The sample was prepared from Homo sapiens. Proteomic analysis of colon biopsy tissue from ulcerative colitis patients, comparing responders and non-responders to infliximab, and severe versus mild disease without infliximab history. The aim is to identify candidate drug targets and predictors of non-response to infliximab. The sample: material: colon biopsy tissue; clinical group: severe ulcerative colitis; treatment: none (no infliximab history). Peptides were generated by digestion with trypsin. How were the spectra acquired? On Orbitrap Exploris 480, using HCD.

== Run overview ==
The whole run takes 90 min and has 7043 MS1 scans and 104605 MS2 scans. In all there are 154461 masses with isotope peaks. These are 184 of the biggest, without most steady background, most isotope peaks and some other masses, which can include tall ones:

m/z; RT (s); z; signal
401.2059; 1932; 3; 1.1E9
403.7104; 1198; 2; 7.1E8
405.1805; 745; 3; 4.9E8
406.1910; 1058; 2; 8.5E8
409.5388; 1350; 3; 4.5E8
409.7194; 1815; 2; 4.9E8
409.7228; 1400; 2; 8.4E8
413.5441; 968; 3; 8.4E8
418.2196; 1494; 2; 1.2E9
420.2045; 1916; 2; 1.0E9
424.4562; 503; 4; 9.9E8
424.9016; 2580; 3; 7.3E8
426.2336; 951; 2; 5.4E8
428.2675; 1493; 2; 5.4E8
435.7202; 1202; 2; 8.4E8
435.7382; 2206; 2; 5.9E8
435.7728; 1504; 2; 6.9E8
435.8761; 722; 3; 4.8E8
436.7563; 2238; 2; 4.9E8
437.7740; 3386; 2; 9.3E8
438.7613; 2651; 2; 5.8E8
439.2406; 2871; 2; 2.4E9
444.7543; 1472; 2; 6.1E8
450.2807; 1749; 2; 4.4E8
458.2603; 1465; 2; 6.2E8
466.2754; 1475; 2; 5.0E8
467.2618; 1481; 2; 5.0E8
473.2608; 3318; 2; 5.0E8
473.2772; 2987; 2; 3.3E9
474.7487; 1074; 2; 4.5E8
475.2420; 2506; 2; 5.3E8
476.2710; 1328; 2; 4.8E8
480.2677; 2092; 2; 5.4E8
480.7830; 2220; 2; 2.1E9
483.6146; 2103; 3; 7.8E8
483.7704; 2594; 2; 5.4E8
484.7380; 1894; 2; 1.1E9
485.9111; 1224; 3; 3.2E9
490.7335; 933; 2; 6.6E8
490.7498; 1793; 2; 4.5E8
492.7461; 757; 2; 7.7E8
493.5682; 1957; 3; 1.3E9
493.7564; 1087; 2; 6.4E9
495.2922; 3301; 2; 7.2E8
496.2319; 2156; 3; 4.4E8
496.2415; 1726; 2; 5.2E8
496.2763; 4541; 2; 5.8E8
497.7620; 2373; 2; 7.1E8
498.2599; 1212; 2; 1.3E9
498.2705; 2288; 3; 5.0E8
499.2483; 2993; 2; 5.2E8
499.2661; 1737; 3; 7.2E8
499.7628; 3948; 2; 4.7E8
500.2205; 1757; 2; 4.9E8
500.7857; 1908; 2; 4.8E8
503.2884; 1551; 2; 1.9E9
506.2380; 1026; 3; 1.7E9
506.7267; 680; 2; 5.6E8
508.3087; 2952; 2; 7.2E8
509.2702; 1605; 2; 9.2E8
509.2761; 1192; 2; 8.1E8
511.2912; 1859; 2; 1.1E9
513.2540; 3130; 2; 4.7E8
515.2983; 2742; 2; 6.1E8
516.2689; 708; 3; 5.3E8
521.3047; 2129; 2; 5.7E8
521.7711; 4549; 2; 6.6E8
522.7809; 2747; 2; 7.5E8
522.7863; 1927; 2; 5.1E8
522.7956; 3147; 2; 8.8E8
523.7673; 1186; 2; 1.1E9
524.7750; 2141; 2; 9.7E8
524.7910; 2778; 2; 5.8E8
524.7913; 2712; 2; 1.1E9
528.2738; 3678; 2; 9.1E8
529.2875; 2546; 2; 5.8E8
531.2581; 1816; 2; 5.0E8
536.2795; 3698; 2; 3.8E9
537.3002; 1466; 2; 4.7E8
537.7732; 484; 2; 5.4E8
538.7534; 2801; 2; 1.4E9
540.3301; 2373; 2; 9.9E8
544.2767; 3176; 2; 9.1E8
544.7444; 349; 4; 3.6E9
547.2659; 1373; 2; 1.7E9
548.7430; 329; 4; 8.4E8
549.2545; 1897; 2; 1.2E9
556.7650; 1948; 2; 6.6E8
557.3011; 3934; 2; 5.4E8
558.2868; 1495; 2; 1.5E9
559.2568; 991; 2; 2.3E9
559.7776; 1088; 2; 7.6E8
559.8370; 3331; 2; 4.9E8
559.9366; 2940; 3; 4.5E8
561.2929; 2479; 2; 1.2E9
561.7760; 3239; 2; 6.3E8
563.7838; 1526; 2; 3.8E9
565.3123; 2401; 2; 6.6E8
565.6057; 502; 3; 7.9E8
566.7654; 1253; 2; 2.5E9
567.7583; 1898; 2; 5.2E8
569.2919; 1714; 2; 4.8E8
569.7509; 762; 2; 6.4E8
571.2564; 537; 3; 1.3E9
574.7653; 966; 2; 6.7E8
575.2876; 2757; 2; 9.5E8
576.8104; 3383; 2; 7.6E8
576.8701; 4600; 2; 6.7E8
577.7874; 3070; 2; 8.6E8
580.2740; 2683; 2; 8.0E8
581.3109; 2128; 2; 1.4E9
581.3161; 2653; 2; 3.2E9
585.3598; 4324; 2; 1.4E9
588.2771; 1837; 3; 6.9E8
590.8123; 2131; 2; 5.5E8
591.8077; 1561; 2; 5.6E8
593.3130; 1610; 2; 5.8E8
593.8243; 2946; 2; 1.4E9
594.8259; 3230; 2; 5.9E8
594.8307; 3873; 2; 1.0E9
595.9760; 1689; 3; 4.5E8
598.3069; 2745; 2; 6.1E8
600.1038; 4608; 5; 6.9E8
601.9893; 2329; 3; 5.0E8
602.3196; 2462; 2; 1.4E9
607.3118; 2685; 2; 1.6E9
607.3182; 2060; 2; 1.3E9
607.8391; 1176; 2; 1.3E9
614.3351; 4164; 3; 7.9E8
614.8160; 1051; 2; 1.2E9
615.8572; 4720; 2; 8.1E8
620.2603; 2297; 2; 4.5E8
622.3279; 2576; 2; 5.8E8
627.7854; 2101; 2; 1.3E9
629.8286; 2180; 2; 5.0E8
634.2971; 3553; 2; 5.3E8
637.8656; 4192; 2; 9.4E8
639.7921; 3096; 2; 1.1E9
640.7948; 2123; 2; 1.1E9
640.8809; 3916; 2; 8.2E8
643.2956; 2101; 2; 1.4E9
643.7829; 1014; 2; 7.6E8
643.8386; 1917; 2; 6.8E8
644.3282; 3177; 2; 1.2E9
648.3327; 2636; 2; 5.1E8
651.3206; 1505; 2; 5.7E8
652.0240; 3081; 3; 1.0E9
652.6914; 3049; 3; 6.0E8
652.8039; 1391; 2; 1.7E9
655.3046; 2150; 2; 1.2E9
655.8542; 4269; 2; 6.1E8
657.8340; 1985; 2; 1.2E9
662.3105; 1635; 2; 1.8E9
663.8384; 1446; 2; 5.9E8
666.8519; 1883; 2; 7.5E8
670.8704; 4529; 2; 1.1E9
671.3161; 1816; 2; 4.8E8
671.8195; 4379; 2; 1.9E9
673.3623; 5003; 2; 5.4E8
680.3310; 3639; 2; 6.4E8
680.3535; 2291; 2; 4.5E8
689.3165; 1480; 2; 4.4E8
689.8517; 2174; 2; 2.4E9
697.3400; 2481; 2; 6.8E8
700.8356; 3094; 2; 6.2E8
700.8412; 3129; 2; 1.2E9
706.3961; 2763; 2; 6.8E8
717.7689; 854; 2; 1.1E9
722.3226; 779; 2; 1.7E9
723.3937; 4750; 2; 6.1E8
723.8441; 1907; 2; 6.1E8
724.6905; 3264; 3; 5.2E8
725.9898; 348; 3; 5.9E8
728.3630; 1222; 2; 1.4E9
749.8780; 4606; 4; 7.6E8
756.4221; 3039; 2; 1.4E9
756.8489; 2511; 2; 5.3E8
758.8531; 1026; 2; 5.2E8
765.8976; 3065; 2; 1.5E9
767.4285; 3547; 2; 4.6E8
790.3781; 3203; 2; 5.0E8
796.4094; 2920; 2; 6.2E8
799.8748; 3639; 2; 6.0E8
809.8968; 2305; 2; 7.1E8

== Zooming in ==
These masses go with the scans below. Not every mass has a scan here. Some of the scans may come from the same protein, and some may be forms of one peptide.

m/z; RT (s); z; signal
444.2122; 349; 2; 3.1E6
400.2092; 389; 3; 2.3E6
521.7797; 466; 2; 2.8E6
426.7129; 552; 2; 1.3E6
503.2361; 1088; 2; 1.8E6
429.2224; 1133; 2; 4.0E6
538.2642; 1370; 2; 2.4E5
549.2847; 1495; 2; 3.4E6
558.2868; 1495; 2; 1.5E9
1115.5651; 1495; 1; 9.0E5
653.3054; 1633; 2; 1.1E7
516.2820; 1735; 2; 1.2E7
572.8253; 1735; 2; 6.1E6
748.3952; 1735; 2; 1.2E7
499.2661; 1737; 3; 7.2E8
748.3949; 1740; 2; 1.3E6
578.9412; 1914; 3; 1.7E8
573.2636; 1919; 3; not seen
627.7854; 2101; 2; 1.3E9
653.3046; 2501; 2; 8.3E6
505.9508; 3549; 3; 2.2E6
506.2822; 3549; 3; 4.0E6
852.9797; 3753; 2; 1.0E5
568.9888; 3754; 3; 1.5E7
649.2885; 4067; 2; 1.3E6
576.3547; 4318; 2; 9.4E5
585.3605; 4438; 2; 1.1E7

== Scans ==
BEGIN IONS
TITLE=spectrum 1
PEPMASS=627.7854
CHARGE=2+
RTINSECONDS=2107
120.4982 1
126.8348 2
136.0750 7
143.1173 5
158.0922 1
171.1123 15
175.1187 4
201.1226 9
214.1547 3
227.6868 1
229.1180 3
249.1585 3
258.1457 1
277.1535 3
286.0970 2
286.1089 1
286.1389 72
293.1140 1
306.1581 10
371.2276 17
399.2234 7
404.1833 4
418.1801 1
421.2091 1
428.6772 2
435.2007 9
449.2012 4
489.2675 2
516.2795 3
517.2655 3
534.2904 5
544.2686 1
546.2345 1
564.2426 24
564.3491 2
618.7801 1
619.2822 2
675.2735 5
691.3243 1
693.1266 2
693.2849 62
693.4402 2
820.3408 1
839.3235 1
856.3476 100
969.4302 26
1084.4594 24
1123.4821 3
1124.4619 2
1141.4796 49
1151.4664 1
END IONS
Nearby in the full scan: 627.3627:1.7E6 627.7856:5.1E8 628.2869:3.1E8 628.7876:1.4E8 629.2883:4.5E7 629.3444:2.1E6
Rank 1: LGDLYEEEMR
Match confidence: 0.99
Competing matches: -
From: Vimentin (VIM, P08670)
Fragment annotation: imm. Y (136.08); a2 (143.12); y1-NH3 (158.09); b2 (171.11); y1 (175.12); internal DL-CO (201.12); internal DL (229.12); internal LY-CO (249.16); a3 (258.15); internal LY (277.15); b3 (286.14); internal YE (293.11); y2 (306.16); a4 (371.23); b4 (399.22); y6++ (428.68); y3 (435.20); internal GDLY (449.20); y4-H2O (546.23); y4 (564.24); precursor-H2O++ (618.78); precursor-H2O++ isotope (619.28); y5-H2O (675.27); b6 (691.32); y5 (693.28); y6-NH3 (839.32); y6 (856.35); y7 (969.43); y8 (1084.46); y9-NH3 (1124.46); y9 (1141.48)

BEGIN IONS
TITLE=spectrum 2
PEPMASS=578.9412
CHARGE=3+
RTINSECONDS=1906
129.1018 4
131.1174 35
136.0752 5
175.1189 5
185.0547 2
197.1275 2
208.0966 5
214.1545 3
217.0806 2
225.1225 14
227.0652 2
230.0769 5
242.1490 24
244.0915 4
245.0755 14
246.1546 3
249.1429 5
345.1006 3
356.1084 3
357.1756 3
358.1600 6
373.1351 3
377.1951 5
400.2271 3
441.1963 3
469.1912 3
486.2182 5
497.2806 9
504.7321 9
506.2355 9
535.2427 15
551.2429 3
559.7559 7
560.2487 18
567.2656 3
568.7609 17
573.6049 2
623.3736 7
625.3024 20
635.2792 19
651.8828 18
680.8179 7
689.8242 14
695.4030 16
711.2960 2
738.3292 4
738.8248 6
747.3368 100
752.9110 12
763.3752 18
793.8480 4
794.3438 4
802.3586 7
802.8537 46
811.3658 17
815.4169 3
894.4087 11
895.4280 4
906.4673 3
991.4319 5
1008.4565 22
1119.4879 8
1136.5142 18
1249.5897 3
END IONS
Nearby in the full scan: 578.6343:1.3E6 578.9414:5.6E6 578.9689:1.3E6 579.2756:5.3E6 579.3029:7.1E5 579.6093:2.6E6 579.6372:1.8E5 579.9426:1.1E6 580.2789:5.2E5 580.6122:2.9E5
Rank 1: LQDEIQNMKEEMAR
Match confidence: 0.99
Competing matches: -
From: Vimentin (VIM, P08670)
Fragment annotation: y1 (175.12); a2 (214.15); internal DE-CO (217.08); b2-NH3 (225.12); internal DE-H2O (227.07); b2 (242.15); internal QD (244.09); internal DE (245.08); y2 (246.15); b3 (357.18); internal DEI (358.16); internal QDE (373.14); y3 (377.20); b4-NH3 (469.19); b4 (486.22); y8++ (504.73); y4 (506.24); y9-H2O++ (559.76); y9-NH3++ (560.25); y9++ (568.76); y10++ (625.30); y5 (635.28); y11-H2O++ (680.82); y11++ (689.82); y12-H2O++ (738.33); y12-NH3++ (738.82); y12++ (747.34); y6 (763.38); y13-H2O++ (802.36); y13-NH3++ (802.85); y13++ (811.37); y7 (894.41); y8-NH3 (991.43); y8 (1008.46); y9-NH3 (1119.49); y9 (1136.51); y10 (1249.59)

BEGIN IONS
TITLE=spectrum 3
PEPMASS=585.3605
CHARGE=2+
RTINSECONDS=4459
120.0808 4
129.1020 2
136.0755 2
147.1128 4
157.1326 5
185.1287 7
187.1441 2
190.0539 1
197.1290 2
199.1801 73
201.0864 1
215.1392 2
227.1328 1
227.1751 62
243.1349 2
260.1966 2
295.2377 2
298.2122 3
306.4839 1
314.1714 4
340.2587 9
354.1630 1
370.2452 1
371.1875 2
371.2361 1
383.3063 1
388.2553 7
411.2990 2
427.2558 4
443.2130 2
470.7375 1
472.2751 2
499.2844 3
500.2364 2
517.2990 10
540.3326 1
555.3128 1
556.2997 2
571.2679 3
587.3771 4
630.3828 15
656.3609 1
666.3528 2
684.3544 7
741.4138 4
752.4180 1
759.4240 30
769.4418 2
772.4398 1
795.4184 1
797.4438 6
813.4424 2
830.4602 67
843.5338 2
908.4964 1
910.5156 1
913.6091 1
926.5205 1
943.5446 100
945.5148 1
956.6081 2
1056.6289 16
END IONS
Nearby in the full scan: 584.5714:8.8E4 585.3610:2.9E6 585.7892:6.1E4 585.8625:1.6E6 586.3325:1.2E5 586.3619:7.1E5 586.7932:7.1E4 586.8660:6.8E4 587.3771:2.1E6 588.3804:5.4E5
Rank 1: ILLAELEQLK
Match confidence: 0.99
Competing matches: -
From: Vimentin (VIM, P08670)
Fragment annotation: y1-H2O (129.10); y1 (147.11); internal LA-CO (157.13); internal LA (185.13); a2 (199.18); internal AE (201.09); internal EL-CO (215.14); b2 (227.18); internal EL (243.13); y2 (260.20); internal LLA (298.21); internal LAE (314.17); b3 (340.26); y3-H2O (370.25); y3 (388.26); b4 (411.30); internal LLAE (427.26); internal AELE (443.21); y8++ (472.28); y4-H2O (499.28); internal ELEQ (500.24); y4 (517.30); y5 (630.38); y6-H2O (741.41); y6 (759.42); y7 (830.46); b8 (910.52); y8-NH3 (926.52); y8 (943.54); y9 (1056.63)

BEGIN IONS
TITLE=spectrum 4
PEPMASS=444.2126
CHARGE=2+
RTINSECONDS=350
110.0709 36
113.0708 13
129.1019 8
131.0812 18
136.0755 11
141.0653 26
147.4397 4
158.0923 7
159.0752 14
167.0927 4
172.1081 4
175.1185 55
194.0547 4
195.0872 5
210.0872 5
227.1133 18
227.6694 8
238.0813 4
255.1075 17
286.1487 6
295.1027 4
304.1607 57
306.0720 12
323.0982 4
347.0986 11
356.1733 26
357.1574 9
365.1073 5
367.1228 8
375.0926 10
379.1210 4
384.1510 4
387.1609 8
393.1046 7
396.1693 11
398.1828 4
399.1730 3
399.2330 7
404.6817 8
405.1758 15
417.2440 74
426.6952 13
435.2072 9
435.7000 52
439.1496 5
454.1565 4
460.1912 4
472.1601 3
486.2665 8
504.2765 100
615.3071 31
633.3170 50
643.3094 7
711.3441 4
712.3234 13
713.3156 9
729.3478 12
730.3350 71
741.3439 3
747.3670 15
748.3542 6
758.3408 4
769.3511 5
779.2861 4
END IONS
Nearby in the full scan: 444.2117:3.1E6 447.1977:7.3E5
Rank 1: GT[Dehydrated]NESLER
Match confidence: 0.75
Competing matches: -
From: Vimentin (VIM, P08670) (or a close relative), if the peptide is right
Fragment annotation: a2 (113.07); b2 (141.07); y1-NH3 (158.09); y1 (175.12); a3 (227.11); b3-NH3 (238.08); b3 (255.11); y2-H2O (286.15); y2 (304.16); b4-NH3 (367.12); b4 (384.15); y3-H2O (399.23); y3 (417.24); precursor-H2O++ (435.21); precursor-NH3++ (435.70); b5-NH3 (454.16); y4-H2O (486.27); y4 (504.28); y5-H2O (615.31); y5 (633.32); b7 (713.32); y6-H2O (729.35); y6-NH3 (730.34); y6 (747.37)

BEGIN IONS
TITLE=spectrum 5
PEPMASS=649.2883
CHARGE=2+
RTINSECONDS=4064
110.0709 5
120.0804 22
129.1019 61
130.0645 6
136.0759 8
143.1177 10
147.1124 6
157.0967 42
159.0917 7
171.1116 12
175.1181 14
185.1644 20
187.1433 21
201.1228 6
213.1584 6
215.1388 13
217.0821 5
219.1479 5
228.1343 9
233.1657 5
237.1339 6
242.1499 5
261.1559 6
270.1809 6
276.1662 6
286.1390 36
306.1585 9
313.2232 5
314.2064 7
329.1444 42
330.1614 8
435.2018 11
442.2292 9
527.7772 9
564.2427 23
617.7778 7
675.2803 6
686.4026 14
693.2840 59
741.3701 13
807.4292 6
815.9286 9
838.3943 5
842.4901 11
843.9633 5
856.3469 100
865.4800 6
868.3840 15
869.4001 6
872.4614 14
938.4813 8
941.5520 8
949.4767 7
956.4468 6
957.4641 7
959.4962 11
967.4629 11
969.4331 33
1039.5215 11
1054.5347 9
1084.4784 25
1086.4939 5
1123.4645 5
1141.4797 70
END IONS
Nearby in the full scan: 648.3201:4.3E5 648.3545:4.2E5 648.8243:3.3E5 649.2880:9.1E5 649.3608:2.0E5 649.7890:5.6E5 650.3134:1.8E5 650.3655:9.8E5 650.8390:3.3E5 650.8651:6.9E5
Compared with scan 1, this peptide measures about 43.01 Da heavier. Recurring here: that scan's y1, y2, y3, y4, y5, y6, y7 and y9. Moved by the same mass: scan 1's b3 to 329.14, b4 to 442.23.
Rank 1: [Carbamyl]-LGDLYEEEMR
Match confidence: 0.90
Competing matches: -
From: Vimentin (VIM, P08670)
Fragment annotation: a1 (129.10); imm. Y (136.08); b1 (157.10); y1 (175.12); internal GDL (286.14); y2 (306.16); b3 (329.14); y3 (435.20); b4 (442.23); y4 (564.24); y5-H2O (675.28); y5 (693.28); y6 (856.35); y7 (969.43); b9 (1123.46); y9 (1141.48)

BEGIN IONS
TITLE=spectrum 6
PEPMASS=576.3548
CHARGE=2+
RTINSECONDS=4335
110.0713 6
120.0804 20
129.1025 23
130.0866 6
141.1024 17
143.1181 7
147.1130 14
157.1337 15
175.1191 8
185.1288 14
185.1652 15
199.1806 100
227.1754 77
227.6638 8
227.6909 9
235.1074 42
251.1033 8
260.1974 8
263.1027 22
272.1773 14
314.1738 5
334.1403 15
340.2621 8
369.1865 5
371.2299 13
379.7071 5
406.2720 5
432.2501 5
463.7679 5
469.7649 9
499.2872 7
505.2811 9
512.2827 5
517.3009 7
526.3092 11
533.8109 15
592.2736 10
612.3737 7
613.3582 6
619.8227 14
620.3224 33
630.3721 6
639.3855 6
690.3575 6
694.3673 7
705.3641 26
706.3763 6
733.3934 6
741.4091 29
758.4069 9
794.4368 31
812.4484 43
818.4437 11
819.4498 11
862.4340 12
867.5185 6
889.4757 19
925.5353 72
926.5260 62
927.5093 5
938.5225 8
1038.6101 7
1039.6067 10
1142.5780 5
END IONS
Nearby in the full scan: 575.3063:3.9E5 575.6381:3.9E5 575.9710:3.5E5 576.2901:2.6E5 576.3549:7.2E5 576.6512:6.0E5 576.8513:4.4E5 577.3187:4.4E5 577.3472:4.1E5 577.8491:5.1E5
Rank 1: no peptide assigned

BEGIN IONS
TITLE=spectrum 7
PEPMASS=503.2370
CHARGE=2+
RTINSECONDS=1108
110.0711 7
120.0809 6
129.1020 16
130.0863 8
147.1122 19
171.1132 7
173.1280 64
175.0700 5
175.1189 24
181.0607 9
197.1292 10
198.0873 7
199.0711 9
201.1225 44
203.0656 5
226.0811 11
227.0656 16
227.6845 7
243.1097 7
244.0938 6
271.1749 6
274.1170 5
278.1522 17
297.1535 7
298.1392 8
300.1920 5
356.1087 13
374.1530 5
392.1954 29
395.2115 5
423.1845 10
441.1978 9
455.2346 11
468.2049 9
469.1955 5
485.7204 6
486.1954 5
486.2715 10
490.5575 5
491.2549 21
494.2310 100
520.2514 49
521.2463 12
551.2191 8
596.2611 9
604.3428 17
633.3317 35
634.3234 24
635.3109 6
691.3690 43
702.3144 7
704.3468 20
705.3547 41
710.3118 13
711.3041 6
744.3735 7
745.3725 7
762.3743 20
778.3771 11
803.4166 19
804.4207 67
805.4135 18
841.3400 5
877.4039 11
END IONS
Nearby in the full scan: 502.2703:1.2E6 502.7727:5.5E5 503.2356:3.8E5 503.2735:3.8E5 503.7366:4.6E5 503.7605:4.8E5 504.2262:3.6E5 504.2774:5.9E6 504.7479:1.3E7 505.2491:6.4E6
Rank 1: QDEIQNMK
Match confidence: 0.99
Competing matches: -
From: Vimentin (VIM, P08670)
Fragment annotation: y1-H2O (129.10); y1-NH3 (130.09); y1 (147.11); b2-H2O (226.08); b2-NH3 (227.07); b2 (244.09); y2 (278.15); b3-NH3 (356.11); y3 (392.20); b4-H2O (468.20); b4-NH3 (469.20); precursor-H2O++ (494.23); y4 (520.25); b5-H2O (596.26); y5 (633.33); b6-H2O (710.31); y6-H2O (744.37); y6 (762.37); b7-H2O (841.34); y7 (877.40)

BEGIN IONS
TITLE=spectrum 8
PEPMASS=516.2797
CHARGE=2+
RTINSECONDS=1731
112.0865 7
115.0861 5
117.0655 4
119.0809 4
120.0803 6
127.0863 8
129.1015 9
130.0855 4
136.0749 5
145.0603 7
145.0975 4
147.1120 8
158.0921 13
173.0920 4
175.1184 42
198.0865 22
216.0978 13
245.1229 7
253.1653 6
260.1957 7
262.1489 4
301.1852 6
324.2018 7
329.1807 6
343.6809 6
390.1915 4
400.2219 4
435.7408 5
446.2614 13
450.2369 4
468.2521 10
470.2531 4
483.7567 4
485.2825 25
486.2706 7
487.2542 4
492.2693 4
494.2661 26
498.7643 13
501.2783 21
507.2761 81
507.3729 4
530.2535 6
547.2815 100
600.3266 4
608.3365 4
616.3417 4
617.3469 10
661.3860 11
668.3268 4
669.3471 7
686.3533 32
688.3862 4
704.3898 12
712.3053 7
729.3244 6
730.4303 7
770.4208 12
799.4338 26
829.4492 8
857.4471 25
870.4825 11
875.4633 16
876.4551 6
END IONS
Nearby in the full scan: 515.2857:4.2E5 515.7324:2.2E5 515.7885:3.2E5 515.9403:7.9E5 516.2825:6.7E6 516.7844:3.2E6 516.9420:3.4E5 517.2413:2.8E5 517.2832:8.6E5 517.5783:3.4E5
Rank 1: GSALRPSTSR
Match confidence: 0.99
Competing matches: -
From: Vimentin (VIM, P08670)
Fragment annotation: imm. R-NH3 (112.09); a2 (117.07); b2 (145.06); y1-NH3 (158.09); y1 (175.12); b3-H2O (198.09); b3 (216.10); y2-NH3 (245.12); y2 (262.15); a4 (301.19); b4 (329.18); y6-NH3++ (343.68); y7-NH3++ (400.22); y8-NH3++ (435.74); b5-NH3 (468.25); b5 (485.28); precursor-H2O++ (507.28); y5-NH3 (530.25); y5 (547.28); y6-NH3 (686.35); b8 (770.42); y7-NH3 (799.43); a9 (829.45); b9 (857.45); y8-NH3 (870.48)

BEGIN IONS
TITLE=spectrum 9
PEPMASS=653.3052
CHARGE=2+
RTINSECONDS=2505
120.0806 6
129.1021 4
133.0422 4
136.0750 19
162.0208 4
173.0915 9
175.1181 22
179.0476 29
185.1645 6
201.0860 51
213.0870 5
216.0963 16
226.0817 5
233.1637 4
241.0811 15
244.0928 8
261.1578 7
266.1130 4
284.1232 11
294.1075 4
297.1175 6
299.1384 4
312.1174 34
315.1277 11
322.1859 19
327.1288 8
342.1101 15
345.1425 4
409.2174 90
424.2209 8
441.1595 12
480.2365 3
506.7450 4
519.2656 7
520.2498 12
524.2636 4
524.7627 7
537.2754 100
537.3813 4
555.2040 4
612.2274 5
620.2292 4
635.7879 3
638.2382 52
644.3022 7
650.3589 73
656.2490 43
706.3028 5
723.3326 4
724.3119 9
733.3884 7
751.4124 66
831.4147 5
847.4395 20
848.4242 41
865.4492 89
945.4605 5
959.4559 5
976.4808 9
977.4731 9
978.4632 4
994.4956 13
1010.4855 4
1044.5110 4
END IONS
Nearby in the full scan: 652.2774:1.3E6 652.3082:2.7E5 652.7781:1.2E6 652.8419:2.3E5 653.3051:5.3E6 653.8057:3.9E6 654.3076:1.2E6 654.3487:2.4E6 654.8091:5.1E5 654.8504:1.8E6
Rank 1: [Glu->pyro-Glu]-EEAENTLQSFR
Match confidence: 0.75
Competing matches: -
From: Vimentin (VIM, P08670), if the peptide is right
Fragment annotation: imm. F (120.08); internal EA-CO (173.09); y1 (175.12); internal EA (201.09); a2 (213.09); internal NT (216.10); internal EN-H2O (226.08); b2 (241.08); internal EN (244.09); a3 (284.12); b3-H2O (294.11); internal AEN-H2O (297.12); b3 (312.12); internal AEN (315.13); y2 (322.19); y3 (409.22); y7-H2O++ (424.22); b4 (441.16); y4-H2O (519.27); y4-NH3 (520.25); y9-H2O++ (524.26); y4 (537.28); b5 (555.20); b6-H2O (638.24); precursor-H2O++ (644.30); y5 (650.36); b6 (656.25); y6-H2O (733.39); y6 (751.41); y7-H2O (847.44); y7-NH3 (848.42); y7 (865.45); y8-H2O (976.48); y8-NH3 (977.47); y8 (994.50)

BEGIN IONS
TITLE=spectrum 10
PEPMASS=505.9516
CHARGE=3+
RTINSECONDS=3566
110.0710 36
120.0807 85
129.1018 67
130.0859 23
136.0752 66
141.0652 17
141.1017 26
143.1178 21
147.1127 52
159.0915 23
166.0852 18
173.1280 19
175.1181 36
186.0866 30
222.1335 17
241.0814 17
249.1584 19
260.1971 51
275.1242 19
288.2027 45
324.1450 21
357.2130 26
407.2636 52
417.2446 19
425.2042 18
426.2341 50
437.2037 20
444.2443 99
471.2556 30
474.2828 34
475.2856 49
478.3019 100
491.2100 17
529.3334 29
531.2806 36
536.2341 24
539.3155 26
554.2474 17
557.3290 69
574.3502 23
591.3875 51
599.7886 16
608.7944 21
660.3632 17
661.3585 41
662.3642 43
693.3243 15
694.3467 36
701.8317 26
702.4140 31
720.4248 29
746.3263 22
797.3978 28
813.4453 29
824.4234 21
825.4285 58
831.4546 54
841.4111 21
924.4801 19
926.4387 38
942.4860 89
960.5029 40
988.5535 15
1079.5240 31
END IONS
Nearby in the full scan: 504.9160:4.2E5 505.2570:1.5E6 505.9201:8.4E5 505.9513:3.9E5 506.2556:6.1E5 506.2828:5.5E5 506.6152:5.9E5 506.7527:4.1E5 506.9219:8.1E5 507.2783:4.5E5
Rank 1: KVESLQE[Dehydrated]EIAFLK
Match confidence: 0.60
Competing matches: KVESLQEE[Dehydrated]IAFLK [0.30]
From: Vimentin (VIM, P08670)
Fragment annotation (top candidate): imm. F (120.08); y1-H2O (129.10); y1-NH3 (130.09); y1 (147.11); internal E[Dehydrated]E (241.08); y2 (260.20); b3 (357.21); y3 (407.26); internal E[Dehydrated]EIA (425.20); b4-H2O (426.23); b4 (444.24); y8-H2O++ (471.26); y4 (478.30); a5 (529.33); b5-H2O (539.32); b5 (557.33); y5 (591.39); y6-H2O (702.41); y6 (720.42); y7-H2O (813.45); y7 (831.45); y8-NH3 (942.49)

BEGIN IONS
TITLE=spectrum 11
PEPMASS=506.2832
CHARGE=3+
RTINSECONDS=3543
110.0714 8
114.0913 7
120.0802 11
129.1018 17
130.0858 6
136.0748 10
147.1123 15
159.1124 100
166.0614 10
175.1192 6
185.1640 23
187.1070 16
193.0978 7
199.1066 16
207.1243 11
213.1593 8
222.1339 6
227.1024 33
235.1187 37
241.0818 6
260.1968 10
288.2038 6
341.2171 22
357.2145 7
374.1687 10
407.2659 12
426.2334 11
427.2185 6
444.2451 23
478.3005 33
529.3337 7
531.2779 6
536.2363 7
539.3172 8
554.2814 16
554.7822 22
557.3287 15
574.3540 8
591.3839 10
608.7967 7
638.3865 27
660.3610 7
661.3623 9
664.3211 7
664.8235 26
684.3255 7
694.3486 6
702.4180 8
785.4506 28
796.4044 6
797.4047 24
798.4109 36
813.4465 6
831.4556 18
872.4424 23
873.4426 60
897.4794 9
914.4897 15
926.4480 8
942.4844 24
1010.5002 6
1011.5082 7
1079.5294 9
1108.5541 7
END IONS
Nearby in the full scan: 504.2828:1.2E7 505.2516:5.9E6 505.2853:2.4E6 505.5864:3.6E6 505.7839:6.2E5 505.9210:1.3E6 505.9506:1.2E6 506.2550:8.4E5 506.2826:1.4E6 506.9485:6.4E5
Rank 1: KVESLQ[Ammonia-loss]EEIAFLK
Match confidence: 0.40
Competing matches: -
From: Vimentin (VIM, P08670), if the peptide is right
Fragment annotation: imm. F (120.08); y1-H2O (129.10); y1-NH3 (130.09); y1 (147.11); y2 (260.20); b3 (357.21); y3 (407.27); b4-H2O (426.23); b4-NH3 (427.22); b4 (444.25); y4 (478.30); a5 (529.33); b5-H2O (539.32); b5 (557.33); y5-NH3 (574.35); y5 (591.38); y6-H2O (702.42); b7 (797.40); y7-H2O (831.46); b8 (926.45); y8-H2O (942.48)

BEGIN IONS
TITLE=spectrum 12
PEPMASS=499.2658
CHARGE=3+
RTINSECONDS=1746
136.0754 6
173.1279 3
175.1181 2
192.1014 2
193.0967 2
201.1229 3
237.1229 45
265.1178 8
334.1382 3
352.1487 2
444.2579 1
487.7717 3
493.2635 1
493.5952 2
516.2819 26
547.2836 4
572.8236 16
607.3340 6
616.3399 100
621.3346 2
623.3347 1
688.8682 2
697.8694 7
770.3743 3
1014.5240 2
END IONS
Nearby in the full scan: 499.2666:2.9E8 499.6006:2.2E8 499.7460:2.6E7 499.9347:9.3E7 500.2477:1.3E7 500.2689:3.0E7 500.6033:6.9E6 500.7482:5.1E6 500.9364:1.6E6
Rank 1: TYSLGSALRPSTSR
Match confidence: 0.99
Competing matches: -
From: Vimentin (VIM, P08670)
Fragment annotation: imm. Y (136.08); internal SL-CO (173.13); y1 (175.12); internal SL (201.12); a2 (237.12); b2 (265.12); b3-H2O (334.14); b3 (352.15); y8++ (444.26); y9++ (487.77); precursor-H2O+++ (493.26); precursor-NH3+++ (493.60); y10++ (516.28); y5 (547.28); y11++ (572.82); y12-H2O++ (607.33); y12++ (616.34); y13-H2O++ (688.87); y13++ (697.87); y10-NH3 (1014.52)

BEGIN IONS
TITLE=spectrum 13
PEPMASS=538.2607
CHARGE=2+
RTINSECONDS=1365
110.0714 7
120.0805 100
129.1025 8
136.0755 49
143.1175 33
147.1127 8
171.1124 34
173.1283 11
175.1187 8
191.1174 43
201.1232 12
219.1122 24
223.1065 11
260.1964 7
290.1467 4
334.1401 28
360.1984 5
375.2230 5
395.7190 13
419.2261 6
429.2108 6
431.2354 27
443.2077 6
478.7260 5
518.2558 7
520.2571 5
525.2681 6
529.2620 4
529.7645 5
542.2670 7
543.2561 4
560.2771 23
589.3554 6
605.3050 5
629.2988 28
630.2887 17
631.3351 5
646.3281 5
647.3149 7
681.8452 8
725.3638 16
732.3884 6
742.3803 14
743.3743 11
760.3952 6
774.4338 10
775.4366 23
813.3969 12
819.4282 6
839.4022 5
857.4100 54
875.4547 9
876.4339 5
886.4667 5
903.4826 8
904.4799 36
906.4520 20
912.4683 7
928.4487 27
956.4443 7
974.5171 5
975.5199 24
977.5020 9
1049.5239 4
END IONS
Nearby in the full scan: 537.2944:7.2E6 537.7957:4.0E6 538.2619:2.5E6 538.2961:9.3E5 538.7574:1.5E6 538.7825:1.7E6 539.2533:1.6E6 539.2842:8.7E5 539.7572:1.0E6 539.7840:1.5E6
Rank 1: FADLS[Dehydrated]EAANR
Match confidence: 0.80
Competing matches: FADLSE[Dehydrated]AANR [0.05]
From: Vimentin (VIM, P08670)
Fragment annotation (top candidate): imm. F (120.08); y1 (175.12); a2 (191.12); b2 (219.11); b3 (334.14); y3 (360.20); y8++ (429.21); y4 (431.24); y5-H2O (542.27); y5-NH3 (543.26); y5 (560.28); y6 (629.30); y7-NH3 (725.36); y7 (742.38); y8-H2O (839.40); y8 (857.41); y9 (928.45)

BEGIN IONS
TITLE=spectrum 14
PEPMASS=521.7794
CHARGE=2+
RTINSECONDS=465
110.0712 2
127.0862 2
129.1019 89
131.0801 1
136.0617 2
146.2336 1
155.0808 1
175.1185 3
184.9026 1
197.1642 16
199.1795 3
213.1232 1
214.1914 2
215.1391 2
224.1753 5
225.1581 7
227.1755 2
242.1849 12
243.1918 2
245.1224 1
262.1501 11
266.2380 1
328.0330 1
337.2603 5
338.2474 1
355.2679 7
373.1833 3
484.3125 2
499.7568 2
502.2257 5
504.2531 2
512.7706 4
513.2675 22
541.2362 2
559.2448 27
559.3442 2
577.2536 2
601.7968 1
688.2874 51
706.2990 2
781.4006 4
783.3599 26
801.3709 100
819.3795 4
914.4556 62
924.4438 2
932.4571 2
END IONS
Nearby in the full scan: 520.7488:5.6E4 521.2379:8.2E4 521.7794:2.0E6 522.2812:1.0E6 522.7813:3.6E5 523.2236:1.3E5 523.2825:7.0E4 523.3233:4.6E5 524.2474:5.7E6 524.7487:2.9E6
Rank 1: KLLEGEE[Dehydrated]SR
Match confidence: 0.65
Competing matches: KLLEGE[Dehydrated]ESR [0.25]
From: Vimentin (VIM, P08670) (or a close relative)
Fragment annotation (top candidate): y1 (175.12); internal LL-CO (199.18); a2 (214.19); b2-H2O (224.18); b2-NH3 (225.16); internal LL (227.18); b2 (242.18); y2-NH3 (245.12); y2 (262.15); b3-H2O (337.26); b3-NH3 (338.25); b3 (355.27); y3 (373.18); b4 (484.31); y4 (502.23); precursor-H2O++ (512.77); precursor-NH3++ (513.27); y5-H2O (541.24); y5 (559.24); y6 (688.29); b7 (781.40); y7-H2O (783.36); y7 (801.37); y8 (914.46)

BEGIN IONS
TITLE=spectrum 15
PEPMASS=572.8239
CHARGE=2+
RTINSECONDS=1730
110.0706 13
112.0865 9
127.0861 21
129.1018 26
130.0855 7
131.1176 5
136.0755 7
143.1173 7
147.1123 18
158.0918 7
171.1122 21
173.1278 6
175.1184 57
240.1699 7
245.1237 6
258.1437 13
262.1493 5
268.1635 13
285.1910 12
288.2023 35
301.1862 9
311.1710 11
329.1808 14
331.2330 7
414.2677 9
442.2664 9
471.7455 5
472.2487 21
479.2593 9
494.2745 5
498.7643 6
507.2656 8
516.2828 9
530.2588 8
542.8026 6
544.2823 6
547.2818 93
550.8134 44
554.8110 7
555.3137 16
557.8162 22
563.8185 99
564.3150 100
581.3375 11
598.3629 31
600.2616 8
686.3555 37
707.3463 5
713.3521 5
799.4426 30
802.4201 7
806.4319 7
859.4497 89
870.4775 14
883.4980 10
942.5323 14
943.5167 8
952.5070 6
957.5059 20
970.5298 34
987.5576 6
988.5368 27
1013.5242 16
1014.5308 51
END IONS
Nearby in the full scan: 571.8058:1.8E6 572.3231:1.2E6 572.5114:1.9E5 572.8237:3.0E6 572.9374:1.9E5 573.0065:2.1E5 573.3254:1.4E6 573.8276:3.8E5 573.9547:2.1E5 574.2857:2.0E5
Relative to scan 8, this peptide measures about 113.09 Da heavier. The two peak together, so the shorter may have broken off the longer in the ion source. Shared peaks include that scan's y1, y2 and y5. Moved by the same mass: that scan's b2 to 258.14 (b3 here), b3 to 329.18 (b4 here), b4 to 442.27 (b5 here), b5 to 598.36 (b6 here), b8 to 883.50 (b9 here).
Rank 1: LGSALRPSTSR
Match confidence: 0.99
Competing matches: -
From: Vimentin (VIM, P08670)
Fragment annotation: imm. R-NH3 (112.09); a2 (143.12); y1-NH3 (158.09); b2 (171.11); y1 (175.12); y2-NH3 (245.12); b3 (258.14); y2 (262.15); a4 (301.19); b4-H2O (311.17); b4 (329.18); a5 (414.27); b5 (442.27); y9-NH3++ (479.26); y10++ (516.28); y5-NH3 (530.26); y5 (547.28); precursor-H2O++ (563.82); precursor-NH3++ (564.32); b6-NH3 (581.34); b6 (598.36); y6-NH3 (686.36); y7-NH3 (799.44); y8-NH3 (870.48); b9 (883.50); a10 (942.53); y9-NH3 (957.51); b10 (970.53); y10-NH3 (1014.53)

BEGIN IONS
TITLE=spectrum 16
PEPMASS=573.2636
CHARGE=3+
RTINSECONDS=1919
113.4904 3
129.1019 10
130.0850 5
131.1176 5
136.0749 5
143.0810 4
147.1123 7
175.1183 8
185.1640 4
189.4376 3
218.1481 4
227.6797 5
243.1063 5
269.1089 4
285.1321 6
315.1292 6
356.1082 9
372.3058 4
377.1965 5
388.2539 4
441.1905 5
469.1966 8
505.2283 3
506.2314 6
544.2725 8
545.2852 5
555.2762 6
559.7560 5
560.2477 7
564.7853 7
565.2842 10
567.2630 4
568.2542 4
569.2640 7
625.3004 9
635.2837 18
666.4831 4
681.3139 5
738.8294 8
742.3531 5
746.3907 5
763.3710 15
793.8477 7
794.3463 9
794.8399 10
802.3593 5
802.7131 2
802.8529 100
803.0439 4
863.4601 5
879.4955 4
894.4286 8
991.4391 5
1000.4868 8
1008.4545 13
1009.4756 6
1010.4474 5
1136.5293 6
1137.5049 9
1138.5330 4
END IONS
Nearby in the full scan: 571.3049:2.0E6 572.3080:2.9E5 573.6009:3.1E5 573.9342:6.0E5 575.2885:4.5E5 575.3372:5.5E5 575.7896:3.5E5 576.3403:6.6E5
Rank 1: no confident match

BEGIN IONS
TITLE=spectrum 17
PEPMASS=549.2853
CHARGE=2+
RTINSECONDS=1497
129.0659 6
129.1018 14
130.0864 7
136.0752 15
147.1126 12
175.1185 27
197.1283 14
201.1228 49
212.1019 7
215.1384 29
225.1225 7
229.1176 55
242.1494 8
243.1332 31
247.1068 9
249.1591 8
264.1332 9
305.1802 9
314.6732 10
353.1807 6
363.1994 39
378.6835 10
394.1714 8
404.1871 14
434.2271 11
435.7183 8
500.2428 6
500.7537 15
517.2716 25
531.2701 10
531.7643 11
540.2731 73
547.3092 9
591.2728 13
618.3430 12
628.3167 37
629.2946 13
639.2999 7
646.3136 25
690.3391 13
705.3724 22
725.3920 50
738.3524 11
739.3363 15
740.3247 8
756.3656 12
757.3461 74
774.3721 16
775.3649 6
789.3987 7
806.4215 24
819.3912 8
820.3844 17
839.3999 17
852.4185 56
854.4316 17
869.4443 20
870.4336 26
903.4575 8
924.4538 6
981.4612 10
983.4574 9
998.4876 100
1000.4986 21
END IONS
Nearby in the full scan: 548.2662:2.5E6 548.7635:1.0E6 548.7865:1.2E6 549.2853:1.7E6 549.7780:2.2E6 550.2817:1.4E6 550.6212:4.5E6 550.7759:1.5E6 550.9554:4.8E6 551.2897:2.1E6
Rank 1: not identified

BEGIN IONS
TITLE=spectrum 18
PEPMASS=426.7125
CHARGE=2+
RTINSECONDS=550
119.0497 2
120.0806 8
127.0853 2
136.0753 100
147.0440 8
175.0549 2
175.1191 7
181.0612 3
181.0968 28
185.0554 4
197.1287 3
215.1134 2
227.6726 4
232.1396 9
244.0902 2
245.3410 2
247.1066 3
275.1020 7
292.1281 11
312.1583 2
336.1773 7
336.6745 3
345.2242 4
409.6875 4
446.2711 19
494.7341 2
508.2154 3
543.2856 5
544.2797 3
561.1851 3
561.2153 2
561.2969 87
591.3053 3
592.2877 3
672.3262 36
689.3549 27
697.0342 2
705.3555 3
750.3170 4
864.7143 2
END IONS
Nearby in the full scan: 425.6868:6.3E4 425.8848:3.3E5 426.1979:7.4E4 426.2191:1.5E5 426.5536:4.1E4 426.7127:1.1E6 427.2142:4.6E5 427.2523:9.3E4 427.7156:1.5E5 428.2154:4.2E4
Rank 1: YQDTIGR
Match confidence: 0.99
Competing matches: -
From: Vimentin (VIM, P08670)
Fragment annotation: imm. Y (136.08); y1 (175.12); y2-NH3 (215.11); y2 (232.14); internal QD (244.09); b2-NH3 (275.10); b2 (292.13); y6-H2O++ (336.18); y3 (345.22); y4 (446.27); y5-H2O (543.29); y5 (561.30); y6-NH3 (672.33); y6 (689.35)

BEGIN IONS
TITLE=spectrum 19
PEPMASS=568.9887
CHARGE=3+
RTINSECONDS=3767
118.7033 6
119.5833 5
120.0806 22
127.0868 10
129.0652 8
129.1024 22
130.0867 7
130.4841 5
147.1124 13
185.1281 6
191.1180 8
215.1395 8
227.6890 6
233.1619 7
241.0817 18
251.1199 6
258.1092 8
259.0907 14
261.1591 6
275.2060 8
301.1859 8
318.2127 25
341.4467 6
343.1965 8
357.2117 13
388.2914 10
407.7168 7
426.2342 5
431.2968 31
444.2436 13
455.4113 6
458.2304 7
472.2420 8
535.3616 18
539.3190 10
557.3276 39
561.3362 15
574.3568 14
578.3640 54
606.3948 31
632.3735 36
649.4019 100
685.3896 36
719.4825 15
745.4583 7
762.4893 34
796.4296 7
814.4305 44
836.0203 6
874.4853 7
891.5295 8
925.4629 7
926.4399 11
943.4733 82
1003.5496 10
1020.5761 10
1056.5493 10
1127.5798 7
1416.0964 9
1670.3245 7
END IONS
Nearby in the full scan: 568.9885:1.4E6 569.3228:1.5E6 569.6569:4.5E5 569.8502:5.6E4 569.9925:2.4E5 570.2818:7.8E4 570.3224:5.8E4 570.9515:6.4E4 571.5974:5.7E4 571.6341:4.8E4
Rank 1: KVESLQEEIAFLK[Carbamyl]K
Match confidence: 0.90
Competing matches: -
From: Vimentin (VIM, P08670)
Fragment annotation: imm. F (120.08); y1-H2O (129.10); y1-NH3 (130.09); y1 (147.11); internal IA (185.13); internal FL-CO (233.16); internal EE-H2O (241.08); internal QE (258.11); internal EE (259.09); internal FL (261.16); y2-NH3 (301.19); y2 (318.21); b6++ (343.20); b3 (357.21); b7++ (407.72); b4-H2O (426.23); y3 (431.30); b4 (444.24); b8++ (472.24); b5-H2O (539.32); b5 (557.33); y4-NH3 (561.34); y4 (578.36); y5-NH3 (632.37); y5 (649.40); b6 (685.39); y6-NH3 (745.46); y6 (762.49); b7-H2O (796.43); b7 (814.43); y7 (891.53); b8-H2O (925.46); b8-NH3 (926.44); b8 (943.47); y8-NH3 (1003.55); y8 (1020.58); b9 (1056.55); b10 (1127.58)

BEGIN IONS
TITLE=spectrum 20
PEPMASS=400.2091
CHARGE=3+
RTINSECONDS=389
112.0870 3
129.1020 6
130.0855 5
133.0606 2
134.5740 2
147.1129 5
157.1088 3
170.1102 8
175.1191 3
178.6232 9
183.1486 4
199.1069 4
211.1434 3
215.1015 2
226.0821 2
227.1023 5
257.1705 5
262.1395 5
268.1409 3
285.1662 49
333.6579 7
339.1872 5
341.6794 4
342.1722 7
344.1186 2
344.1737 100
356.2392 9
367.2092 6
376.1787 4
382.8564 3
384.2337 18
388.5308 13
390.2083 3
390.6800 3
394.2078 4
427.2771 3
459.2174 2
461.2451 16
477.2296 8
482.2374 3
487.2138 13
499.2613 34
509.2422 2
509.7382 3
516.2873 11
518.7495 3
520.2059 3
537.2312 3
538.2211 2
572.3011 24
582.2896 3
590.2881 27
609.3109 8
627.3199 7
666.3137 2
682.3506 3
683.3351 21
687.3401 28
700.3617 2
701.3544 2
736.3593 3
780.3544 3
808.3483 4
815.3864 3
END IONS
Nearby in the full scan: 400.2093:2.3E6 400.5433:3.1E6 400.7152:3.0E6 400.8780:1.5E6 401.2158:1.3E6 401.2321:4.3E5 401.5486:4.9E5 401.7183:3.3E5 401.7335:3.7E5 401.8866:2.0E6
Rank 1: RQVDQLT[Dehydrated]NDK
Match confidence: 0.65
Competing matches: -
From: Vimentin (VIM, P08670), if the peptide is right
Fragment annotation: imm. R-NH3 (112.09); y1-H2O (129.10); y1-NH3 (130.09); b2-NH3++ (134.57); y1 (147.11); internal VD (215.10); a2 (257.17); y2 (262.14); b2-NH3 (268.14); b2 (285.17); y6-H2O++ (341.68); y6-NH3++ (342.17); a3 (356.24); b3-NH3 (367.21); y3 (376.18); b3 (384.23); precursor-H2O+++ (394.21); y4 (459.22); b4-NH3 (482.24); b4 (499.26); y5 (572.30); b5-H2O (609.31); b5 (627.32); y6-H2O (682.35); y6-NH3 (683.34); y6 (700.36); y7 (815.39)

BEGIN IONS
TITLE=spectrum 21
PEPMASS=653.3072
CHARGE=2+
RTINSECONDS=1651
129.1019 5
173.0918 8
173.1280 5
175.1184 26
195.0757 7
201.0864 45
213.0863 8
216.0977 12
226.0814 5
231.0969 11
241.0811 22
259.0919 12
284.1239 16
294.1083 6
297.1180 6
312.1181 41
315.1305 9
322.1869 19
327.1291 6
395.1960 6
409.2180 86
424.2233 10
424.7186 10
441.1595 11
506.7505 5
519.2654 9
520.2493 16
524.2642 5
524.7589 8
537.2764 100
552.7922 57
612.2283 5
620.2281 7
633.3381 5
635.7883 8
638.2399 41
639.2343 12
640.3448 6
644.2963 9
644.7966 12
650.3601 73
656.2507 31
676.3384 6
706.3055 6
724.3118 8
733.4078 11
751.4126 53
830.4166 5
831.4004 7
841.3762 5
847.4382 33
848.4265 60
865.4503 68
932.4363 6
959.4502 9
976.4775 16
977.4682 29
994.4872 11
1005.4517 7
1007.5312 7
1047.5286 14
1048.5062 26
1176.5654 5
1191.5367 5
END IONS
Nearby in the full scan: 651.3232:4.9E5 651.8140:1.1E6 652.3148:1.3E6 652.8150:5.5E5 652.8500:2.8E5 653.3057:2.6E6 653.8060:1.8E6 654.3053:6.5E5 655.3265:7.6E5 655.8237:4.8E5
Rank 1: no peptide assigned

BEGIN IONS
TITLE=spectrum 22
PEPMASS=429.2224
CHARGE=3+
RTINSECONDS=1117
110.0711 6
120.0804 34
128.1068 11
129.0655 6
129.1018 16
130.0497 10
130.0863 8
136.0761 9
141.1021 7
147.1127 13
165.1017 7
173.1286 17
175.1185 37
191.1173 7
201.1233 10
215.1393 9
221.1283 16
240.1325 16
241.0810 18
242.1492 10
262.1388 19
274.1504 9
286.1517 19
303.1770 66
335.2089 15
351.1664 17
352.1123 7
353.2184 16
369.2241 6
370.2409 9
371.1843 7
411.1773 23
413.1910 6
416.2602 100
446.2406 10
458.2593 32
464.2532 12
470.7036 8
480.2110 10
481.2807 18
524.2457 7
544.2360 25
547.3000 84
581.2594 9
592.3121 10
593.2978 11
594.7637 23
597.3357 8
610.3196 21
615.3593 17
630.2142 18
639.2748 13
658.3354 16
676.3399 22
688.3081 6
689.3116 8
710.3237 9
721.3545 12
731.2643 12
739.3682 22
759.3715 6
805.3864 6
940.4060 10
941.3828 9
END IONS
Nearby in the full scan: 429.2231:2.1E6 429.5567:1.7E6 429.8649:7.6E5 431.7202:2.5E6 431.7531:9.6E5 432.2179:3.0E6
Rank 1: [Glu->pyro-Glu]-EKLQEEMLQR
Match confidence: 0.70
Competing matches: -
From: Vimentin (VIM, P08670), if the peptide is right
Fragment annotation: y1 (175.12); b2 (240.13); internal LQ (242.15); y4++ (274.15); y2-NH3 (286.15); y2 (303.18); b3-H2O (335.21); b3 (353.22); internal KLQ (370.24); y3 (416.26); b4-NH3 (464.25); b4 (481.28); y4 (547.30); b5-H2O (592.31); b5-NH3 (593.30); b5 (610.32); y5-H2O (658.34); y5 (676.34); b6-H2O (721.35); b6 (739.37); y6 (805.39)

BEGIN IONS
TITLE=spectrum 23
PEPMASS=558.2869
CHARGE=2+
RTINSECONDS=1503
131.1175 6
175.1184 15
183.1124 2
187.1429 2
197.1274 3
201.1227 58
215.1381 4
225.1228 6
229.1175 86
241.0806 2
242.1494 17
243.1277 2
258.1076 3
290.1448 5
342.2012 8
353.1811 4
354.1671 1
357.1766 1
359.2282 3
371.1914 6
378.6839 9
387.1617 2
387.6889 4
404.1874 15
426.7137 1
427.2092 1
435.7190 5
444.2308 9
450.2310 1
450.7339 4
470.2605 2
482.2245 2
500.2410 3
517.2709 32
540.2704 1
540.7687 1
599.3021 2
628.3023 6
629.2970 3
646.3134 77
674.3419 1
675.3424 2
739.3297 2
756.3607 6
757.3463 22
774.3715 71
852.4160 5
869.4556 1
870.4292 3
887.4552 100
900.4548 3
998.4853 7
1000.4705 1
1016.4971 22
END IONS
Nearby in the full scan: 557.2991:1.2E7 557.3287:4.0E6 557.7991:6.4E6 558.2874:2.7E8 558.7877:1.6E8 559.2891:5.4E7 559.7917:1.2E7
Rank 1: VELQELNDR
Match confidence: 0.99
Competing matches: -
From: Vimentin (VIM, P08670) (or a close relative)
Fragment annotation: y1 (175.12); a2 (201.12); b2 (229.12); internal LQ (242.15); internal QE (258.11); y2 (290.14); b3 (342.20); internal ELQ-H2O (353.18); internal ELN (357.18); internal ELQ (371.19); y6-H2O++ (378.68); y3-NH3 (387.16); y6++ (387.69); y3 (404.19); y7-NH3++ (435.72); y7++ (444.23); b4 (470.26); y4-NH3 (500.24); y4 (517.27); b5 (599.30); y5-H2O (628.30); y5 (646.31); y6-H2O (756.36); y6-NH3 (757.35); y6 (774.37); y7-NH3 (870.43); y7 (887.46); y8-H2O (998.49); y8 (1016.50)

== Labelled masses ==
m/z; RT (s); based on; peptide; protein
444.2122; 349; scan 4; GT[Dehydrated]NESLER (uncertain); VIM (or a close relative), if the peptide is right
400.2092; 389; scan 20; RQVDQLT[Dehydrated]NDK (uncertain); VIM, if the peptide is right
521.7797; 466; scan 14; KLLEGEE[Dehydrated]SR (site uncertain); VIM (or a close relative)
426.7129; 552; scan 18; YQDTIGR; VIM
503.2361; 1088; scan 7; QDEIQNMK; VIM
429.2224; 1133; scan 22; [Glu->pyro-Glu]-EKLQEEMLQR (uncertain); VIM, if the peptide is right
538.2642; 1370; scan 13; FADLS[Dehydrated]EAANR (site uncertain); VIM
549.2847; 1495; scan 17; unlabelled; -
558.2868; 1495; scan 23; VELQELNDR; VIM (or a close relative)
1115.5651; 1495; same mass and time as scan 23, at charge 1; VELQELNDR; VIM (or a close relative)
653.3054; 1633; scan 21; unlabelled; -
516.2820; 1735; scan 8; GSALRPSTSR; VIM
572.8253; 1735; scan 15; LGSALRPSTSR; VIM
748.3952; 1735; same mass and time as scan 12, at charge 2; TYSLGSALRPSTSR; VIM
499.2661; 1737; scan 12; TYSLGSALRPSTSR; VIM
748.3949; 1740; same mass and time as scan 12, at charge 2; TYSLGSALRPSTSR; VIM
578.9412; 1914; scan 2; LQDEIQNMKEEMAR; VIM
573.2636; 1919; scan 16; unlabelled; -
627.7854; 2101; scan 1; LGDLYEEEMR; VIM
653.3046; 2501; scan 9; [Glu->pyro-Glu]-EEAENTLQSFR (uncertain); VIM, if the peptide is right
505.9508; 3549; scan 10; KVESLQE[Dehydrated]EIAFLK (site uncertain); VIM
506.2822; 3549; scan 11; KVESLQ[Ammonia-loss]EEIAFLK (only a guess); VIM, if the peptide is right
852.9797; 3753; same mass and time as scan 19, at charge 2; KVESLQEEIAFLK[Carbamyl]K; VIM
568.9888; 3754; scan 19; KVESLQEEIAFLK[Carbamyl]K; VIM
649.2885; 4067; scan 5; [Carbamyl]-LGDLYEEEMR; VIM
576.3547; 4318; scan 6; unlabelled; -
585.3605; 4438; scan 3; ILLAELEQLK; VIM

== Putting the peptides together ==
- Scans 1, 2, 3, 5, 7, 8, 10, 12, 13, 14, 15, 18, 19 and 23: 13 peptides of Vimentin (VIM, P08670). These scans cover residues 37-50, 105-113, 130-139, 146-155, 223-236, 295-304, 358-378 and 402-410 of its 466 residues. 2 of the peptides could also come from a close relative. Scans 4, 9, 11, 20 and 22 may belong here too.